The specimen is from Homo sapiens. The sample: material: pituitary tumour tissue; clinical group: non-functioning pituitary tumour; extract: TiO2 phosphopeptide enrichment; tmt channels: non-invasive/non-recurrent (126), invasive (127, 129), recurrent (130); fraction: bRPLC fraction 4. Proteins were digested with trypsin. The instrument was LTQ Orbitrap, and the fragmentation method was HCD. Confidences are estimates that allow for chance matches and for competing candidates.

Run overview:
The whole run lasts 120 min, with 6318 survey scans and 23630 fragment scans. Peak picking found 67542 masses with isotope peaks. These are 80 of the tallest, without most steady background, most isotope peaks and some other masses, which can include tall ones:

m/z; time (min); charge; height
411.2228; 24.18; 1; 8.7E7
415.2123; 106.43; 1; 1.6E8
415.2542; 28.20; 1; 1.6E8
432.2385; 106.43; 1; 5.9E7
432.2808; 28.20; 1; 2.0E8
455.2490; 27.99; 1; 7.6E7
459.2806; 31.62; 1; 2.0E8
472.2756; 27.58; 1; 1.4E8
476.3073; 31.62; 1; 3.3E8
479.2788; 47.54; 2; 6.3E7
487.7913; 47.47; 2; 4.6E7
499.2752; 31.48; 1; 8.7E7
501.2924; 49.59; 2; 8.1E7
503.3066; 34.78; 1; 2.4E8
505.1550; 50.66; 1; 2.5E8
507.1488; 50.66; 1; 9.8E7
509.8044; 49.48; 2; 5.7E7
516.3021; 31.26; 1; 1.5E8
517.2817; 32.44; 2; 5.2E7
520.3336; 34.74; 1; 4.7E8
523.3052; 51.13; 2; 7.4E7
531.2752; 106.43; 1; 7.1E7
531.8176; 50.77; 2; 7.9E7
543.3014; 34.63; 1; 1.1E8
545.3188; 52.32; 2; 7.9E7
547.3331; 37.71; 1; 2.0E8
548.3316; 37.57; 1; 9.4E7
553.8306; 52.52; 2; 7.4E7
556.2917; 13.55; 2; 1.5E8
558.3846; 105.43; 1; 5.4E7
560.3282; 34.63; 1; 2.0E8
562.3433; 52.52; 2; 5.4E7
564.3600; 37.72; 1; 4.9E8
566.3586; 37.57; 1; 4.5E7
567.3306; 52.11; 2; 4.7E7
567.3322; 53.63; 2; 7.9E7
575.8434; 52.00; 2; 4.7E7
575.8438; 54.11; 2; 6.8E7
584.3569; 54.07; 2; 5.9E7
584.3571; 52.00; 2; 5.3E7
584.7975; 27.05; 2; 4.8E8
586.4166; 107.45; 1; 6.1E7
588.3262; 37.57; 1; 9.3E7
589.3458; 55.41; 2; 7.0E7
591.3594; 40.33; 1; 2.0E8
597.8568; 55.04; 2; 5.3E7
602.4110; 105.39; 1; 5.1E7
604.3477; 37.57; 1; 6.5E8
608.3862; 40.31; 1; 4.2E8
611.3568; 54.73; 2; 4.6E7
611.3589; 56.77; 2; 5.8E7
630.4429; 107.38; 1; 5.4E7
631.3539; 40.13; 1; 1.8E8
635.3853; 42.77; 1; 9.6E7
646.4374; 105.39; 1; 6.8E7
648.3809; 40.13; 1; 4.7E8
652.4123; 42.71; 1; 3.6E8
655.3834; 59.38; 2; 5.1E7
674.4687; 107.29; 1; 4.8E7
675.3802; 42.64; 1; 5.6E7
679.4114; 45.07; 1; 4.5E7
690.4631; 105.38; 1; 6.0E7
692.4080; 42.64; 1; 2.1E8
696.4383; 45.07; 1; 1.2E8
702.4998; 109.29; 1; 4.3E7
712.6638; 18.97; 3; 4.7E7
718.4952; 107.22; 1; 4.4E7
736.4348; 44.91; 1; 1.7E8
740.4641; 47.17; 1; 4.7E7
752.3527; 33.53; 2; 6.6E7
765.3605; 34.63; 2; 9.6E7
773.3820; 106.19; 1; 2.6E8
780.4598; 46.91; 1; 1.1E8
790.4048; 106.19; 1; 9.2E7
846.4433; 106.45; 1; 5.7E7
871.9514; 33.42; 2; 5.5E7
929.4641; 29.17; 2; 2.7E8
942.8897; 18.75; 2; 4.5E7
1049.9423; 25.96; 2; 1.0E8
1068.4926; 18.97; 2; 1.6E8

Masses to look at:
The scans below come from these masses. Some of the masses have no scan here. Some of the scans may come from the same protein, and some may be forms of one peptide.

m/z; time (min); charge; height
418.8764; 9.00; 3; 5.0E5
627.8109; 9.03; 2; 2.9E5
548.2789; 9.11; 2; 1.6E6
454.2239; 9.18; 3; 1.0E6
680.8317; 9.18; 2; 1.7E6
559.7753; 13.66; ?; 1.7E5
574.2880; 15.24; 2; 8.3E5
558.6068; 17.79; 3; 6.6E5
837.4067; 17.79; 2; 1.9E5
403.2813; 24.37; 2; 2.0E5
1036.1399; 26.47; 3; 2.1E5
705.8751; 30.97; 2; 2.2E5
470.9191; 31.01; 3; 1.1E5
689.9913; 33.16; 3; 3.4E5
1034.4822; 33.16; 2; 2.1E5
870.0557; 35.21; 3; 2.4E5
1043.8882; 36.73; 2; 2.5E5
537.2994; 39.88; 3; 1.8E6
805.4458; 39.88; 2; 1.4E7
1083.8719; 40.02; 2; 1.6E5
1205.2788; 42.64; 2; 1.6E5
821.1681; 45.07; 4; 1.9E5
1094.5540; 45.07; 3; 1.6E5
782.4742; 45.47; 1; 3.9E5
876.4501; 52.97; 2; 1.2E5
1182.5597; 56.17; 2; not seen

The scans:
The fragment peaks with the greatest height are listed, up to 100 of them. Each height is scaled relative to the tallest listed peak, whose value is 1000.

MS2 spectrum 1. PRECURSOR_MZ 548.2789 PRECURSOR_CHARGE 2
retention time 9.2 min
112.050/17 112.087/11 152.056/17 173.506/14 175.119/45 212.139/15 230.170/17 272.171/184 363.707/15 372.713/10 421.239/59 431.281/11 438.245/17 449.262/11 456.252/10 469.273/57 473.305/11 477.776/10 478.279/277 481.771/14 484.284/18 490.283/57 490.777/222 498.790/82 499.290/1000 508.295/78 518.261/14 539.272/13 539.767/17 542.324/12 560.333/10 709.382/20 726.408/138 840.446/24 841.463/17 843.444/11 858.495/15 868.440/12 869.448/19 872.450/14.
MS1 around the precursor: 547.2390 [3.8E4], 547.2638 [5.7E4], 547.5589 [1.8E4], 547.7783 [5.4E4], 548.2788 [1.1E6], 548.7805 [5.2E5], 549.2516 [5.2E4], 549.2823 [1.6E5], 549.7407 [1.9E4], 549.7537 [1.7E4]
Suggested sequence: [+229.1629]-SRSPS[+79.9663]PR (confidence 0.90); [+229.1629]-SRS[+79.9663]PSPR (confidence 0.05)
These differ only in where the modification sits.
Peak identities under the best match:
- imm(R-NH3), 112.087
- y(1), 175.119
- cleaved tag, 230.170
- y(2), 272.171
- b(5)-H3PO4++, 363.707
- y(4)-H3PO4, 438.245
- b(2), 473.305
- parent-H3PO4++, 499.290
- parent-H2O++, 539.272
- parent-NH3++, 539.767
- b(3)-H2O, 542.324
- b(3), 560.333
- b(5)-H3PO4, 726.408

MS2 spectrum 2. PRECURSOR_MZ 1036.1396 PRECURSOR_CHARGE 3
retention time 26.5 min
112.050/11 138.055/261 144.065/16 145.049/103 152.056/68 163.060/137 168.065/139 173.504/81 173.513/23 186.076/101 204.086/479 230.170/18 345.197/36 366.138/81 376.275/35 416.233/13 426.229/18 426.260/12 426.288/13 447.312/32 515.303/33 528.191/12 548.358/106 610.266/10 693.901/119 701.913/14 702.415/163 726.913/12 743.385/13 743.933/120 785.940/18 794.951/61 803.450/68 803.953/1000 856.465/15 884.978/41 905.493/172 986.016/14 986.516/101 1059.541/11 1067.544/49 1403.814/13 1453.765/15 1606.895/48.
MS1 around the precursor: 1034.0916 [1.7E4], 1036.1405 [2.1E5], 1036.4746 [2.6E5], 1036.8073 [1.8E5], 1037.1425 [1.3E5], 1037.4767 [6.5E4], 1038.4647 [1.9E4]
Suggested sequence: [+229.1629]-DAVNN[+1702.5813]ITAK[+229.1629] (confidence 0.90)
Peak identities:
- ox HexNAc fragment, 138.055
- ox HexNAc fragment, 144.065
- ox HexNAc-2H2O, 168.065
- ox HexNAc-H2O, 186.076
- ox HexNAc, 204.086
- cleaved tag, 230.170
- b(1), 345.197
- ox HexHexNAc, 366.138
- y(1), 376.275
- b(2), 416.233
- y(2), 447.312
- b(3), 515.303
- ox Hex2HexNAc, 528.191
- y(3), 548.358
- Y0++, 702.415
- b(5), 743.385
- Y1++, 803.953
- b(6), 856.465
- Y2++, 905.493
- Y3++, 986.516
- Y4++, 1067.544
- Y0, 1403.814
- Y1, 1606.895

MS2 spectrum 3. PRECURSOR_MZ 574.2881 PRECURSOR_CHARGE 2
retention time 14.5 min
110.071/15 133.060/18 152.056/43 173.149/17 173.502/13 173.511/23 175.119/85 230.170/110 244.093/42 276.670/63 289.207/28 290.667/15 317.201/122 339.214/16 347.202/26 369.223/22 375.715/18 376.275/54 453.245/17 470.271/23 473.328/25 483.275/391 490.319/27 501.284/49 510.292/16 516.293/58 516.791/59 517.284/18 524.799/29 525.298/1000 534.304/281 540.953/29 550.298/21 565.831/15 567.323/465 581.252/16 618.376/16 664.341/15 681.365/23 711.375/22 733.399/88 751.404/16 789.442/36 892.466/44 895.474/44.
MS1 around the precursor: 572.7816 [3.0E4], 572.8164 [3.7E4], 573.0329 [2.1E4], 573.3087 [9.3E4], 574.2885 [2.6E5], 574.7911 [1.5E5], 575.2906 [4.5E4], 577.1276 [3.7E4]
Suggested sequence: [+229.1629]-SPS[+79.9663]PPPTR (confidence 0.90)
Peak identities:
- y(1), 175.119
- cleaved tag, 230.170
- a(1), 289.207
- b(1), 317.201
- y(4)-NH3, 453.245
- y(4), 470.271
- b(3)-H3PO4, 483.275
- parent-H3PO4++, 525.298
- y(5)-NH3, 550.298
- y(5), 567.323
- b(3), 581.252
- y(7)-H3PO4, 733.399

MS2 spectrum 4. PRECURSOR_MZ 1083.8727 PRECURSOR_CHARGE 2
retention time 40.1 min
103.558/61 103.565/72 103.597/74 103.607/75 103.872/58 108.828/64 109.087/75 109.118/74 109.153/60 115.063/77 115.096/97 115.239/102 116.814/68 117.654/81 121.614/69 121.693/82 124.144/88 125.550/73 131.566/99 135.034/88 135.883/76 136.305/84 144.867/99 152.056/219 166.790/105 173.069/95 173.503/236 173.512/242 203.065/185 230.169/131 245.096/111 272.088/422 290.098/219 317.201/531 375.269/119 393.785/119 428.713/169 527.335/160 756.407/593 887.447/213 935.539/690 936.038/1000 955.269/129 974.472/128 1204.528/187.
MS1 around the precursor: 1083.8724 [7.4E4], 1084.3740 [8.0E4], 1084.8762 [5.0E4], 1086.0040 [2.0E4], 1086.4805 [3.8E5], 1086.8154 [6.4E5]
Suggested sequence: [+229.1629]-SPLNDMSDDDDDDDSS[+79.9663]D (confidence 0.90); [+229.1629]-SPLNDMSDDDDDDDS[+79.9663]SD (confidence 0.05)
These differ only in where the modification sits.
Peak identities under the best match:
- y(2)-H3PO4, 203.065
- cleaved tag, 230.169
- y(3)-H3PO4, 290.098
- b(1), 317.201
- b(3), 527.335
- b(5), 756.407
- b(6), 887.447
- b(7), 974.472
- b(9), 1204.528

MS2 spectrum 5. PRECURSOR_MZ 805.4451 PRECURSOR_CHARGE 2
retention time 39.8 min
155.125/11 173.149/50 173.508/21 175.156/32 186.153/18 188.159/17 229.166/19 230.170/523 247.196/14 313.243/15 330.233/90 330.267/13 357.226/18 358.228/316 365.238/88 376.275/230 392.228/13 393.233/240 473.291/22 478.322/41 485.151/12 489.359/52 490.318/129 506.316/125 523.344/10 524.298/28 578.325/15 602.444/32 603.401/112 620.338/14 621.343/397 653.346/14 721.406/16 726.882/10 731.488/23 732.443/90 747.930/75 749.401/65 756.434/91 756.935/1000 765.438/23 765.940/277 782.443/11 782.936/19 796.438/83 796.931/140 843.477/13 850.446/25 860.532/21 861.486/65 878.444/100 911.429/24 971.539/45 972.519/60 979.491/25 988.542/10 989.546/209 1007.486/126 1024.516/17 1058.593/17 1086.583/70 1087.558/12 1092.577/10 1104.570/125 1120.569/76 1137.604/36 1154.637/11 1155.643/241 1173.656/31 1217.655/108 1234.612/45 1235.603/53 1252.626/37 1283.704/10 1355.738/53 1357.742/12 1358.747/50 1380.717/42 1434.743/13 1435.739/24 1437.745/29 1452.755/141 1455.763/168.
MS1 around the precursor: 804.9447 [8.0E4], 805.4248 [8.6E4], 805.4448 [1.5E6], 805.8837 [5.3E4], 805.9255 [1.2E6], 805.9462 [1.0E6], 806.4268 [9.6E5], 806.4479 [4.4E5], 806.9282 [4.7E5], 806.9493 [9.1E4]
Suggested sequence: [+229.1629]-YIDQEELNK[+229.1629] (confidence 0.99)
Peak identities:
- cleaved tag, 230.170
- a(1), 365.238
- y(1), 376.275
- b(1), 393.233
- y(2)-NH3, 473.291
- a(2), 478.322
- y(2), 490.318
- b(2), 506.316
- y(3), 603.401
- b(3), 621.343
- a(4), 721.406
- y(4), 732.443
- b(4), 749.401
- parent-H2O++, 796.438
- parent-NH3++, 796.931
- y(5)-H2O, 843.477
- a(5), 850.446
- y(5), 861.486
- b(5), 878.444
- y(6)-H2O, 971.539
- y(6)-NH3, 972.519
- a(6), 979.491
- y(6), 989.546
- b(6), 1007.486
- a(7), 1092.577
- y(7), 1104.570
- b(7), 1120.569
- y(8), 1217.655
- b(8), 1234.612

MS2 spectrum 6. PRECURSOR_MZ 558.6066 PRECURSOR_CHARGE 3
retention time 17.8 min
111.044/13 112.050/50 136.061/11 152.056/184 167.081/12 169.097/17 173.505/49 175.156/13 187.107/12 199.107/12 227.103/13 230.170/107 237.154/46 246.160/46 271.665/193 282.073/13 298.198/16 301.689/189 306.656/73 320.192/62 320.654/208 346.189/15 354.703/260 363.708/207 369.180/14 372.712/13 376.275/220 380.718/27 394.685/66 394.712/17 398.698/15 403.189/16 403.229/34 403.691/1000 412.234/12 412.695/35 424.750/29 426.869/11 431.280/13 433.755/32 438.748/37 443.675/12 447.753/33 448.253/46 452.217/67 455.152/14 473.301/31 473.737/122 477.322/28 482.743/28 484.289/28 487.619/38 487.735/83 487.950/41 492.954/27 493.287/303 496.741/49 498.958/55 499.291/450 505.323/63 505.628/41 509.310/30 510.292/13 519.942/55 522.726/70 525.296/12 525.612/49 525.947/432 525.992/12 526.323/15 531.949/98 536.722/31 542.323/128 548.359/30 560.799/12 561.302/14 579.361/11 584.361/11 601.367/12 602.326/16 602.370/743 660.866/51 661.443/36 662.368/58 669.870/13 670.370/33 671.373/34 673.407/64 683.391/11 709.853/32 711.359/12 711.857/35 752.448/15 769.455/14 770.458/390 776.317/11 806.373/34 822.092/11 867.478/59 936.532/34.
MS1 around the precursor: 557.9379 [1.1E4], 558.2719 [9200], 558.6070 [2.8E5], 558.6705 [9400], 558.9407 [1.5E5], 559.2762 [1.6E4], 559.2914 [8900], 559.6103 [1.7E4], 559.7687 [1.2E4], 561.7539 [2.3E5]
Suggested sequence: [+229.1629]-SRS[+79.9663]PS[+79.9663]PAPEK[+229.1629] (confidence 0.98)
Peak identities:
- int. PA, 169.097
- int. PE-CO, 199.107
- int. PE, 227.103
- cleaved tag, 230.170
- b(2)++, 237.154
- b(3)-H3PO4++, 271.665
- y(3)++, 301.689
- b(4)-H3PO4++, 320.192
- b(3)++, 320.654
- b(4)++, 369.180
- y(1), 376.275
- b(5)-H3PO4++, 403.691
- b(5)-H2O++, 443.675
- b(6)-H3PO4++, 452.217
- b(2), 473.301
- b(7)-H3PO4++, 487.735
- parent-H3PO4+++, 525.947
- b(7)++, 536.722
- b(3)-H3PO4, 542.323
- y(3)-H2O, 584.361
- y(3), 602.370
- y(4), 673.407
- y(5)-H2O, 752.448
- y(5), 770.458
- b(5)-H3PO4, 806.373
- y(7)-H3PO4, 936.532

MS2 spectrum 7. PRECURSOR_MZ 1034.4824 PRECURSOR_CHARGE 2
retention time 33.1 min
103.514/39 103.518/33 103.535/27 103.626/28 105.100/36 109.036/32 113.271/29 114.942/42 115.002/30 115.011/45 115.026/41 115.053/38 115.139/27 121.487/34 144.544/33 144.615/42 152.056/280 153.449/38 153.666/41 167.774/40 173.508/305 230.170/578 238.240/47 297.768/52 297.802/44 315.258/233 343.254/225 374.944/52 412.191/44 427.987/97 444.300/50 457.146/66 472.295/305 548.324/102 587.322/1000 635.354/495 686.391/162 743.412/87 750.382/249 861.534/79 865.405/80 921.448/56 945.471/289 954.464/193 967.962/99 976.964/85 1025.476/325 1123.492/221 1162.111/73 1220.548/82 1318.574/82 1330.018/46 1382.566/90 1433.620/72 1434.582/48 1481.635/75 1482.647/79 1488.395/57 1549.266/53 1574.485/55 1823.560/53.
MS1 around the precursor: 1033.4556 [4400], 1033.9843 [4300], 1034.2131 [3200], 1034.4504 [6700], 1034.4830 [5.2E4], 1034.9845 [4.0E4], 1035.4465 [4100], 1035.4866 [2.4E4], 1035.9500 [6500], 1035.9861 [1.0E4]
Suggested sequence: [+229.1629]-IEDVGSDEEDDSGK[+229.1629]D (confidence 0.99)
Peak identities:
- cleaved tag, 230.170
- a(1), 315.258
- b(1), 343.254
- a(2), 444.300
- b(2), 472.295
- y(3), 548.324
- b(3), 587.322
- y(4), 635.354
- b(4), 686.391
- b(5), 743.412
- y(5), 750.382
- y(6), 865.405
- b(7), 945.471
- b(14)++, 967.962
- parent-H2O++, 1025.476
- y(8), 1123.492
- b(10), 1318.574
- y(11), 1382.566
- b(11), 1433.620
- y(12), 1481.635
- y(12) 13C, 1482.647

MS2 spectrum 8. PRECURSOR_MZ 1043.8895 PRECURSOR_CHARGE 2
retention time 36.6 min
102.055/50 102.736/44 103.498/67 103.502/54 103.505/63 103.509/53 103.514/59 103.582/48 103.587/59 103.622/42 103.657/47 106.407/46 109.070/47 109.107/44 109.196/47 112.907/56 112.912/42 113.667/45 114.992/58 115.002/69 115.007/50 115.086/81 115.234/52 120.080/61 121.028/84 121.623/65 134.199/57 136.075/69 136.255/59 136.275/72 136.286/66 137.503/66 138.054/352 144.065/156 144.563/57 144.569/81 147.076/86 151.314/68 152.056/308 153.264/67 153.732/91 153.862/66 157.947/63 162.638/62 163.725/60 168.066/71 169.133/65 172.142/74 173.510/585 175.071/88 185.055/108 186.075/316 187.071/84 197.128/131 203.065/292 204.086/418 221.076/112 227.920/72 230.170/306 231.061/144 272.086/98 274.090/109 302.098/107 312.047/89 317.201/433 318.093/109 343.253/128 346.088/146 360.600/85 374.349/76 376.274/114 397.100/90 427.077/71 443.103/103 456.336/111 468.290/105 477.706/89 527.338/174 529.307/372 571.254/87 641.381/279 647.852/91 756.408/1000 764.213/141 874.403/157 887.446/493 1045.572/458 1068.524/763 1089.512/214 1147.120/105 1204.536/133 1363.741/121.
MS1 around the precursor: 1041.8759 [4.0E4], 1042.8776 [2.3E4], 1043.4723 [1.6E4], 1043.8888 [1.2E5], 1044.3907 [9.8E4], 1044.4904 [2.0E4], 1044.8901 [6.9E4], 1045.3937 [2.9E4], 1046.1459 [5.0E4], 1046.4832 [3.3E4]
Against scan 4, this peptide measures about 79.97 Da lighter. Recurring here: that scan's b(1), b(3), b(5), b(6) and b(9).
Suggested sequence: [+229.1629]-SPLNDMSDDDDDDDSSD (confidence 0.99)
Peak identities:
- y(2)-H2O, 203.065
- y(2), 221.076
- cleaved tag, 230.170
- b(1), 317.201
- int. SDD, 318.093
- int. DDD, 346.088
- b(3), 527.338
- int. PLNDM, 571.254
- b(4), 641.381
- b(5), 756.408
- b(6), 887.446
- b(8), 1089.512
- b(9), 1204.536

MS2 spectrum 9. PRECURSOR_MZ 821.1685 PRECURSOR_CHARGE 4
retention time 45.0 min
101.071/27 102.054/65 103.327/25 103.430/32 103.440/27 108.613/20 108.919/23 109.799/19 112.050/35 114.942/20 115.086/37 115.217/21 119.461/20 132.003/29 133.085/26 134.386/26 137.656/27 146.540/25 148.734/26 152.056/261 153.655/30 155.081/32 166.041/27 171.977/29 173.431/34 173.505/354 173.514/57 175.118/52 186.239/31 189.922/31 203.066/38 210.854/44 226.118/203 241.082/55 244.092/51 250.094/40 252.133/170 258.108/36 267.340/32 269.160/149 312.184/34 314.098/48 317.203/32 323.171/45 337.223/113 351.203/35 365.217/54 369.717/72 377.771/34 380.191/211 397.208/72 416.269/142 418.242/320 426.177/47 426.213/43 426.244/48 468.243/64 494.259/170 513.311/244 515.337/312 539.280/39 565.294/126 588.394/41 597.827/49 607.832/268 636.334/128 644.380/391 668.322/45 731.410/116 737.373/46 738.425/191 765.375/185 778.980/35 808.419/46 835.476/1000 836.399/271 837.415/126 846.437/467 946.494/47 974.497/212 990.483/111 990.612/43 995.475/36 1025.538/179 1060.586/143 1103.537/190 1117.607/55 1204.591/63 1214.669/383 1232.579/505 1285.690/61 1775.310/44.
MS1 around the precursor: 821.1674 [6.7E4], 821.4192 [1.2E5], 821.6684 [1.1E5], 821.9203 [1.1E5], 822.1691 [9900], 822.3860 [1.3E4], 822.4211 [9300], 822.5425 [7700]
Suggested sequence: [+229.1629]-SVVESDQEEPPGLEAAEAPGPQPPQPLQR (confidence 0.99)
Peak identities:
- imm(Q), 101.071
- imm(E), 102.054
- int. PG, 155.081
- y(1), 175.118
- int. SD, 203.066
- int. PQ, 226.118
- int. DQ, 244.092
- int. PPG, 252.133
- int. QE, 258.108
- b(1), 317.203
- int. PQP, 323.171
- int. PPGL, 365.217
- y(6)++, 369.717
- int. PGPQ, 380.191
- int. PGLE, 397.208
- b(2), 416.269
- y(7)++, 418.242
- int. PGLEA, 468.243
- int. PPGLE, 494.259
- y(4), 513.311
- b(3), 515.337
- int. PGLEAA, 539.280
- int. PPGLEA, 565.294
- y(11)++, 607.832
- b(4), 644.380
- b(5), 731.410
- y(6), 738.425
- y(7), 835.476
- b(6), 846.437
- b(7), 974.497
- y(20)++, 1025.538
- y(9), 1060.586
- b(8), 1103.537
- y(10), 1117.607
- a(9), 1204.591
- y(11), 1214.669
- b(9), 1232.579
- y(12), 1285.690

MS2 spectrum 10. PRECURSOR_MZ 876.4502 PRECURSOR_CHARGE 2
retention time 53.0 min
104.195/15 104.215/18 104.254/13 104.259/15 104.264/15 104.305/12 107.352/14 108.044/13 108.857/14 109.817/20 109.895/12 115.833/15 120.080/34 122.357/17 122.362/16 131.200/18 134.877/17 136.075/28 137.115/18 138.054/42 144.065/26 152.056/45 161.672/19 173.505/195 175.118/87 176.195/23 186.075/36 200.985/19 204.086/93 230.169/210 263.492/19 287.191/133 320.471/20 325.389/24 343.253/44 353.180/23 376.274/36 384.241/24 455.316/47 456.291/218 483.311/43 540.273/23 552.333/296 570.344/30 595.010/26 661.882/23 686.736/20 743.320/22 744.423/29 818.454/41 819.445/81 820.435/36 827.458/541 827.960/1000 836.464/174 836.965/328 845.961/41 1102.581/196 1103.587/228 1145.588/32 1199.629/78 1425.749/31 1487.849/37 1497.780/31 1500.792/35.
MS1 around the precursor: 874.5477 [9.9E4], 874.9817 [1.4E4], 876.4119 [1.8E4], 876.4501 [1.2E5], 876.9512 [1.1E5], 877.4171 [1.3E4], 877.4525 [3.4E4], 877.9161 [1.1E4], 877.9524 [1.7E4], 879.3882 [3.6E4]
Suggested sequence: [+229.1629]-GPVSPS[+79.9663]VSFQ[+0.9840]PLAR (confidence 0.50)
Peak identities:
- imm(F), 120.080
- y(1), 175.118
- cleaved tag, 230.169
- b(1), 287.191
- b(2), 384.241
- a(3), 455.316
- y(4), 456.291
- b(3), 483.311
- b(4)-H2O, 552.333
- b(4), 570.344
- parent-H3PO4++, 827.458
- parent-H3PO4++ 13C, 827.960

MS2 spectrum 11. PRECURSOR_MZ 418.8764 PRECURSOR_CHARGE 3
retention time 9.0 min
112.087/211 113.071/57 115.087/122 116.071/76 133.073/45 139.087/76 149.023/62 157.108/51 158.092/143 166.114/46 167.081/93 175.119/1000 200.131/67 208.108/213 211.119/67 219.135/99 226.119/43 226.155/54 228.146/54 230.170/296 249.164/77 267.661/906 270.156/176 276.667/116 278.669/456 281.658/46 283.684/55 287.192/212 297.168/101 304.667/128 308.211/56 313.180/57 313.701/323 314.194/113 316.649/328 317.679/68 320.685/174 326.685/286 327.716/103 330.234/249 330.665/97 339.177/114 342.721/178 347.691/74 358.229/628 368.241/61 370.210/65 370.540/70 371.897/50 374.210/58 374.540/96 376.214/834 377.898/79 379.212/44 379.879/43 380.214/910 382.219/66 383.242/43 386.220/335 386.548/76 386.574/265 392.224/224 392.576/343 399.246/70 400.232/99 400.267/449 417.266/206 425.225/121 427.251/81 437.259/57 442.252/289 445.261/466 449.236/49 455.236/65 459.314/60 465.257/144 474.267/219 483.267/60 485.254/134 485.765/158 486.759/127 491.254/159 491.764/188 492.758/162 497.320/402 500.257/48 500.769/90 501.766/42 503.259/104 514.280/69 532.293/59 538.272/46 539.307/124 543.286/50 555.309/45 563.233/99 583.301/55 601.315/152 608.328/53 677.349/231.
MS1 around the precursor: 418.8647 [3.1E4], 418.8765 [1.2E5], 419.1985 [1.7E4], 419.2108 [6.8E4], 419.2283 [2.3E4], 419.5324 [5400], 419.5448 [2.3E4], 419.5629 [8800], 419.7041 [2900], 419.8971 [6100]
Suggested sequence: [+229.1629]-GASSS[+79.9663]PQRR (confidence 0.98)
Peak identities:
- imm(R-NH3), 112.087
- y(1)-H2O, 157.108
- y(1)-NH3, 158.092
- y(2)++, 166.114
- y(1), 175.119
- cleaved tag, 230.170
- y(4)-NH3++, 270.156
- y(4)++, 278.669
- b(1), 287.192
- y(5)-H3PO4++, 313.180
- y(2)-NH3, 314.194
- a(2), 330.234
- b(2), 358.229
- int. PQR, 382.219
- parent-H3PO4+++, 386.220
- a(3), 417.266
- b(3)-H2O, 427.251
- y(3)-NH3, 442.252
- b(3), 445.261
- b(8)-H3PO4++, 491.764
- b(4)-H2O, 514.280
- b(4), 532.293
- y(4)-NH3, 539.307
- b(5)-H3PO4, 601.315

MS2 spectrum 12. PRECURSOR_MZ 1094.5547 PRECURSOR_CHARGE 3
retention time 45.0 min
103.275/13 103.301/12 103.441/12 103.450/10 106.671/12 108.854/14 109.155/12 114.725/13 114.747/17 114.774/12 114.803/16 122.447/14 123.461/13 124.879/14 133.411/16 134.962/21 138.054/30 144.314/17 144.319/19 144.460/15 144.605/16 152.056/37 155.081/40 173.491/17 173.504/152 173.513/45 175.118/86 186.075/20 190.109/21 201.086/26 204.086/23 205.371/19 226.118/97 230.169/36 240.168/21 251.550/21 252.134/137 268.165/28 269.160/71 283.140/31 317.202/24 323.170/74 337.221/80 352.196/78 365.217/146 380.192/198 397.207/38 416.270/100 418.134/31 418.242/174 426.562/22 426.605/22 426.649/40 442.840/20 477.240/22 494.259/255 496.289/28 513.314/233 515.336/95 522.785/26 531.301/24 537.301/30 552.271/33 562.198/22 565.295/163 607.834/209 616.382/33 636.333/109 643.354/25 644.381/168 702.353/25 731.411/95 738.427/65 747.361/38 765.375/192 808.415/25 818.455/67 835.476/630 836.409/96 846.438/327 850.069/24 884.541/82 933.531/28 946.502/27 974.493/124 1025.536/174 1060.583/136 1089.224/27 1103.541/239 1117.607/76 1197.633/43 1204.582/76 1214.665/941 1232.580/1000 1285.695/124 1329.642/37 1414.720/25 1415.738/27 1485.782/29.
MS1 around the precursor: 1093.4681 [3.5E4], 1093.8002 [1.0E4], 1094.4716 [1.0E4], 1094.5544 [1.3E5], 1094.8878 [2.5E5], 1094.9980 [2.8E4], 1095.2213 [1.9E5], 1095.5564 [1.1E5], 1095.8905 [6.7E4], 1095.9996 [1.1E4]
Same neutral mass as scan 9, in a different charge state and at about the same time. The peaks in common include that scan's y(7), y(7)++, y(9), y(10), y(11), y(11)++, y(12) and y(20)++.
Suggested sequence: [+229.1629]-SVVESDQEEPPGLEAAEAPGPQPPQPLQR (confidence 0.99)
Peak identities:
- int. PG, 155.081
- y(1), 175.118
- int. EA, 201.086
- int. PQ, 226.118
- cleaved tag, 230.169
- int. PPG, 252.134
- int. PGL, 268.165
- int. GPQ, 283.140
- b(1), 317.202
- int. PQP, 323.170
- int. PPGL, 365.217
- int. PGPQ, 380.192
- int. PGLE, 397.207
- b(2), 416.270
- y(7)++, 418.242
- int. PPGLE, 494.259
- y(4)-NH3, 496.289
- y(4), 513.314
- b(3), 515.336
- int. PPGLEA, 565.295
- y(11)++, 607.834
- a(4), 616.382
- y(12)++, 643.354
- b(4), 644.381
- b(5), 731.411
- y(6), 738.427
- y(7)-NH3, 818.455
- y(7), 835.476
- b(6), 846.438
- y(8)-NH3, 946.502
- b(7), 974.493
- y(20)++, 1025.536
- y(9), 1060.583
- b(8), 1103.541
- y(10), 1117.607
- y(11)-NH3, 1197.633
- a(9), 1204.582
- y(11), 1214.665
- b(9), 1232.580
- y(12), 1285.695
- b(10), 1329.642
- y(14), 1485.782

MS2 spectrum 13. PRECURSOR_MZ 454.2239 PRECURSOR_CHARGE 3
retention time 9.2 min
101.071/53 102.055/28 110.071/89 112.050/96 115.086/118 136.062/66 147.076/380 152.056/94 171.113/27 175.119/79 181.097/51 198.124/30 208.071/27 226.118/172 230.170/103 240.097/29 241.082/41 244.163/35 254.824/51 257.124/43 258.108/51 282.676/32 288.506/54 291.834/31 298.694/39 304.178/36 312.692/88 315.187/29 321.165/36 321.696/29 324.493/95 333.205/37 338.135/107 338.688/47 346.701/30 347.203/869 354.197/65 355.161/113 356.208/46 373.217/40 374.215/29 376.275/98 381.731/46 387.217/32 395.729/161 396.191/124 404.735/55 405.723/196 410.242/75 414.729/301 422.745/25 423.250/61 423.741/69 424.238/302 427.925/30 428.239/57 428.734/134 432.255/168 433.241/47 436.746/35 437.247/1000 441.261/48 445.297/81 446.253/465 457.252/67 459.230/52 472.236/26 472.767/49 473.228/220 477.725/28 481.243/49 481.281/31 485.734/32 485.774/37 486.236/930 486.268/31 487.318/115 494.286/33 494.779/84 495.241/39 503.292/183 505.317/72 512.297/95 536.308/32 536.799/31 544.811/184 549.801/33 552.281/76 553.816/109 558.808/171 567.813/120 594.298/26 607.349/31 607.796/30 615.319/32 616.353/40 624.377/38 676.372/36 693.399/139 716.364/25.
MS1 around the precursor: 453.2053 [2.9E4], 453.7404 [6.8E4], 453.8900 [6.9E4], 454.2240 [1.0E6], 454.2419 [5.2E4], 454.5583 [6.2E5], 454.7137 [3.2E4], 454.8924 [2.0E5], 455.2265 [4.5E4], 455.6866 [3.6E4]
Suggested sequence: [+229.1629]-TRHS[+79.9663]PTPQQ (confidence 0.99)
Peak identities:
- imm(Q), 101.071
- imm(H), 110.071
- y(1), 147.076
- int. PQ-CO, 198.124
- int. PQ, 226.118
- cleaved tag, 230.170
- b(2)++, 244.163
- y(2)-H2O, 257.124
- y(2)-NH3, 258.108
- b(3)-NH3++, 304.178
- b(3)++, 312.692
- b(4)-H3PO4++, 347.203
- y(3)-NH3, 355.161
- b(5)-H3PO4++, 395.729
- b(4)++, 396.191
- b(6)-H3PO4++, 446.253
- b(6)-H2O++, 486.236
- b(2), 487.318
- b(7)-H3PO4++, 494.779
- b(6)++, 495.241
- y(5)-H2O, 552.281
- b(8)-H3PO4++, 558.808
- b(3)-NH3, 607.349
- b(8)++, 607.796
- b(3), 624.377
- b(4)-H3PO4, 693.399

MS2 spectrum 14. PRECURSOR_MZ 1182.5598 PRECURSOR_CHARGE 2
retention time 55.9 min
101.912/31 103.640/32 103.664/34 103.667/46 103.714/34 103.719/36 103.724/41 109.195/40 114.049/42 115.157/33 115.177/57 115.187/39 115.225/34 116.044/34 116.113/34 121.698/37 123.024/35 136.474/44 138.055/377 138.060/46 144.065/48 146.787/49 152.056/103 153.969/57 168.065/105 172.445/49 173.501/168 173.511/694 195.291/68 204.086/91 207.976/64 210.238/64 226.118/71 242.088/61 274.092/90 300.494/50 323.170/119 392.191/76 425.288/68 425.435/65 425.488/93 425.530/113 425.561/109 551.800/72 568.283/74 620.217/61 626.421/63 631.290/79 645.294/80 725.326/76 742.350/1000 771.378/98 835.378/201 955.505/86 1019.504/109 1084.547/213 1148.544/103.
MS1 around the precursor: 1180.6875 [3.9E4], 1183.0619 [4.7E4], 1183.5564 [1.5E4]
Suggested sequence: [+229.1629]-GSAM[+15.9949]QDLAEVNNFPPQSWQ (confidence 0.90)
Peak identities:
- int. PPQ, 323.170
- y(5), 645.294
- y(6)-NH3, 725.326
- y(6), 742.350
- b(6)-CH4SO, 771.378
- b(6), 835.378
- b(8)-CH4SO, 955.505
- b(8), 1019.504
- b(9)-CH4SO, 1084.547
- b(9), 1148.544

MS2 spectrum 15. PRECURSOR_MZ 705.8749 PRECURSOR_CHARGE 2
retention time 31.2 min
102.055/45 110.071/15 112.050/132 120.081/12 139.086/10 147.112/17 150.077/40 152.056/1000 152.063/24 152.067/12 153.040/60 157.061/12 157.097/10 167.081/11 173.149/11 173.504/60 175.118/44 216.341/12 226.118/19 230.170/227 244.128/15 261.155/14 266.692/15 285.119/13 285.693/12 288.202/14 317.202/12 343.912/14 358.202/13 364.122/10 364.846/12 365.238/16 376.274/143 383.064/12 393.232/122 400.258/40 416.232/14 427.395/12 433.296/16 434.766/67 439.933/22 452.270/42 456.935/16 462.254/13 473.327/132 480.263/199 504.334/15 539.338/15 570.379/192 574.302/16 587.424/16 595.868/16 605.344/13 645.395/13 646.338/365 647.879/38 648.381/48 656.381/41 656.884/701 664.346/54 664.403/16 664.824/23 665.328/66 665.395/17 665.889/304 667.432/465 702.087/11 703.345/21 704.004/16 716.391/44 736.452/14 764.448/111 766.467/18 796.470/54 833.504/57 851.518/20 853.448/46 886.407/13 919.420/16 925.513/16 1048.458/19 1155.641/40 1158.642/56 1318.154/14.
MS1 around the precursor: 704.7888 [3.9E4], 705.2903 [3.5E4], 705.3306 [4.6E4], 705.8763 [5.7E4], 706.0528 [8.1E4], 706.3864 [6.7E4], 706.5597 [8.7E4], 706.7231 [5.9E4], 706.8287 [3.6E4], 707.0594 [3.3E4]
Suggested sequence: [+229.1629]-YSPS[+79.9663]PPPK[+229.1629] (confidence 0.98)
Peak identities:
- cleaved tag, 230.170
- a(1), 365.238
- y(1), 376.274
- b(1), 393.232
- a(2), 452.270
- b(2)-H2O, 462.254
- y(2), 473.327
- b(2), 480.263
- y(3), 570.379
- b(4)-H3PO4, 646.338
- parent-H3PO4++, 656.884
- y(4), 667.432
- y(5)-H3PO4, 736.452
- y(6)-H3PO4, 833.504

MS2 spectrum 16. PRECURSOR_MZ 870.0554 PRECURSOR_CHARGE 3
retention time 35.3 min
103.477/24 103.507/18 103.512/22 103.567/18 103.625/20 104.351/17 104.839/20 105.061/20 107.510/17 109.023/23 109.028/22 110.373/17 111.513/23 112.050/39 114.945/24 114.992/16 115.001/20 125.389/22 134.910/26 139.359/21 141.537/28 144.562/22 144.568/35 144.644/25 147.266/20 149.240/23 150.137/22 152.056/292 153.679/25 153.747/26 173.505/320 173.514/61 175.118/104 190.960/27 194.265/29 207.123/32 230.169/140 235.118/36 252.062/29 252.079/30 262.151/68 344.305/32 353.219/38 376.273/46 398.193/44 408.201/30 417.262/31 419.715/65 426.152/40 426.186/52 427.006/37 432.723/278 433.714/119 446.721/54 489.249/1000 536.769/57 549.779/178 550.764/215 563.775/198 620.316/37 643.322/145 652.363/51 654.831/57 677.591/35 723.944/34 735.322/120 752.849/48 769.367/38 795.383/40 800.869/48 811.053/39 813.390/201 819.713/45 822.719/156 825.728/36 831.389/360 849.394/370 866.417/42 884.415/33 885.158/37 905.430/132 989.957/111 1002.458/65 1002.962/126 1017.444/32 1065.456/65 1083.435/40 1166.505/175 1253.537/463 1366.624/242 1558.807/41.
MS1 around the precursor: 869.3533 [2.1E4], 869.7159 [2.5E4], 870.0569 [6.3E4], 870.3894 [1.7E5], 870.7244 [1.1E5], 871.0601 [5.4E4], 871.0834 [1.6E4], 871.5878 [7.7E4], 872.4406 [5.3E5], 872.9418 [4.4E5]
Suggested sequence: [+229.1629]-GSDPGTS[+79.9663]PPHLSTC[+57.0215]GLGTGEESR (confidence 0.90); [+229.1629]-GSDPGT[+79.9663]SPPHLSTC[+57.0215]GLGTGEESR (confidence 0.05)
These differ only in where the modification sits.
Peak identities under the best match:
- y(1), 175.118
- int. PH-CO, 207.123
- cleaved tag, 230.169
- int. PH, 235.118
- y(2), 262.151
- b(3), 489.249
- b(5), 643.322
- y(7), 735.322
- y(15)++, 800.869
- b(7)-H3PO4, 813.390
- y(8)-NH3, 831.389
- y(16)++, 849.394
- y(9), 905.430
- y(10), 1065.456
- y(11), 1166.505
- y(12), 1253.537
- y(13), 1366.624

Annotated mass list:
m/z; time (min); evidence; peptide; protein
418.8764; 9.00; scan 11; [+229.1629]-GASSS[+79.9663]PQRR; SRRM1
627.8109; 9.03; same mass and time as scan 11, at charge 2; [+229.1629]-GASSS[+79.9663]PQRR; SRRM1
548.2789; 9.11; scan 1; [+229.1629]-SRSPS[+79.9663]PR (site uncertain); SRRM1 (or a close relative)
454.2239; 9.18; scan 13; [+229.1629]-TRHS[+79.9663]PTPQQ; SRRM1
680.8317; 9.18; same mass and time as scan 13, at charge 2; [+229.1629]-TRHS[+79.9663]PTPQQ; SRRM1
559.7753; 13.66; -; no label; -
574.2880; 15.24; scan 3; [+229.1629]-SPS[+79.9663]PPPTR; SRRM1
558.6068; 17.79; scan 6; [+229.1629]-SRS[+79.9663]PS[+79.9663]PAPEK[+229.1629]; SRRM1
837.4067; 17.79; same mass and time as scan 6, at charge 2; [+229.1629]-SRS[+79.9663]PS[+79.9663]PAPEK[+229.1629]; SRRM1
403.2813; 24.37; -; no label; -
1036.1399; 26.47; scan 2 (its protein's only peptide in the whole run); [+229.1629]-DAVNN[+1702.5813]ITAK[+229.1629]; CACNA2D1 (rests on one peptide)
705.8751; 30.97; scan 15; [+229.1629]-YSPS[+79.9663]PPPK[+229.1629]; SRRM1
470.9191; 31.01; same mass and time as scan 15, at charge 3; [+229.1629]-YSPS[+79.9663]PPPK[+229.1629]; SRRM1
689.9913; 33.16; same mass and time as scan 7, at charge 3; [+229.1629]-IEDVGSDEEDDSGK[+229.1629]D; HSP90AB1 (or a close relative)
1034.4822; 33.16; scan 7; [+229.1629]-IEDVGSDEEDDSGK[+229.1629]D; HSP90AB1 (or a close relative)
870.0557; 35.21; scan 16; [+229.1629]-GSDPGTS[+79.9663]PPHLSTC[+57.0215]GLGTGEESR (site uncertain); WNK2
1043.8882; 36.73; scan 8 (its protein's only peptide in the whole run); [+229.1629]-SPLNDMSDDDDDDDSSD; PLEKHF2 (rests on one peptide)
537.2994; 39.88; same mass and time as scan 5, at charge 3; [+229.1629]-YIDQEELNK[+229.1629]; HSP90AB1 (or a close relative)
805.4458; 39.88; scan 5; [+229.1629]-YIDQEELNK[+229.1629]; HSP90AB1 (or a close relative)
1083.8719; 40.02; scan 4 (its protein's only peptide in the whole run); [+229.1629]-SPLNDMSDDDDDDDSS[+79.9663]D (site uncertain); PLEKHF2 (rests on one peptide)
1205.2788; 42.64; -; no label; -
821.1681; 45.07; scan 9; [+229.1629]-SVVESDQEEPPGLEAAEAPGPQPPQPLQR; WNK2
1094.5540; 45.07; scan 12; [+229.1629]-SVVESDQEEPPGLEAAEAPGPQPPQPLQR; WNK2
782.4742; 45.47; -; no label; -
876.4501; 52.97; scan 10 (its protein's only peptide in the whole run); [+229.1629]-GPVSPS[+79.9663]VSFQ[+0.9840]PLAR (uncertain); MAVS, if the peptide is right (rests on one peptide)
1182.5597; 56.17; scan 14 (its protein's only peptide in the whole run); [+229.1629]-GSAM[+15.9949]QDLAEVNNFPPQSWQ; AP1G1 (rests on one peptide)

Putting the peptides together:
- Scans 1, 3, 6, 11, 13 and 15: 6 peptides of Serine/arginine repetitive matrix protein 1 (SRRM1, Q8IYB3). These scans cover residues 177-183, 207-216, 411-419, 549-556, 604-611 and 703-711 of its 904 residues. 1 of the peptides could also come from a close relative.
- Scans 5 and 7: 2 peptides of Heat shock protein HSP 90-beta (HSP90AB1, P08238). These scans cover residues 250-264 and 276-284 of its 724 residues. Each could also come from a close relative.
- Scans 9, 12 and 16: 2 peptides of Serine/threonine-protein kinase WNK2 (WNK2, Q9Y3S1). These scans cover residues 45-73 and 1270-1292 of its 2297 residues.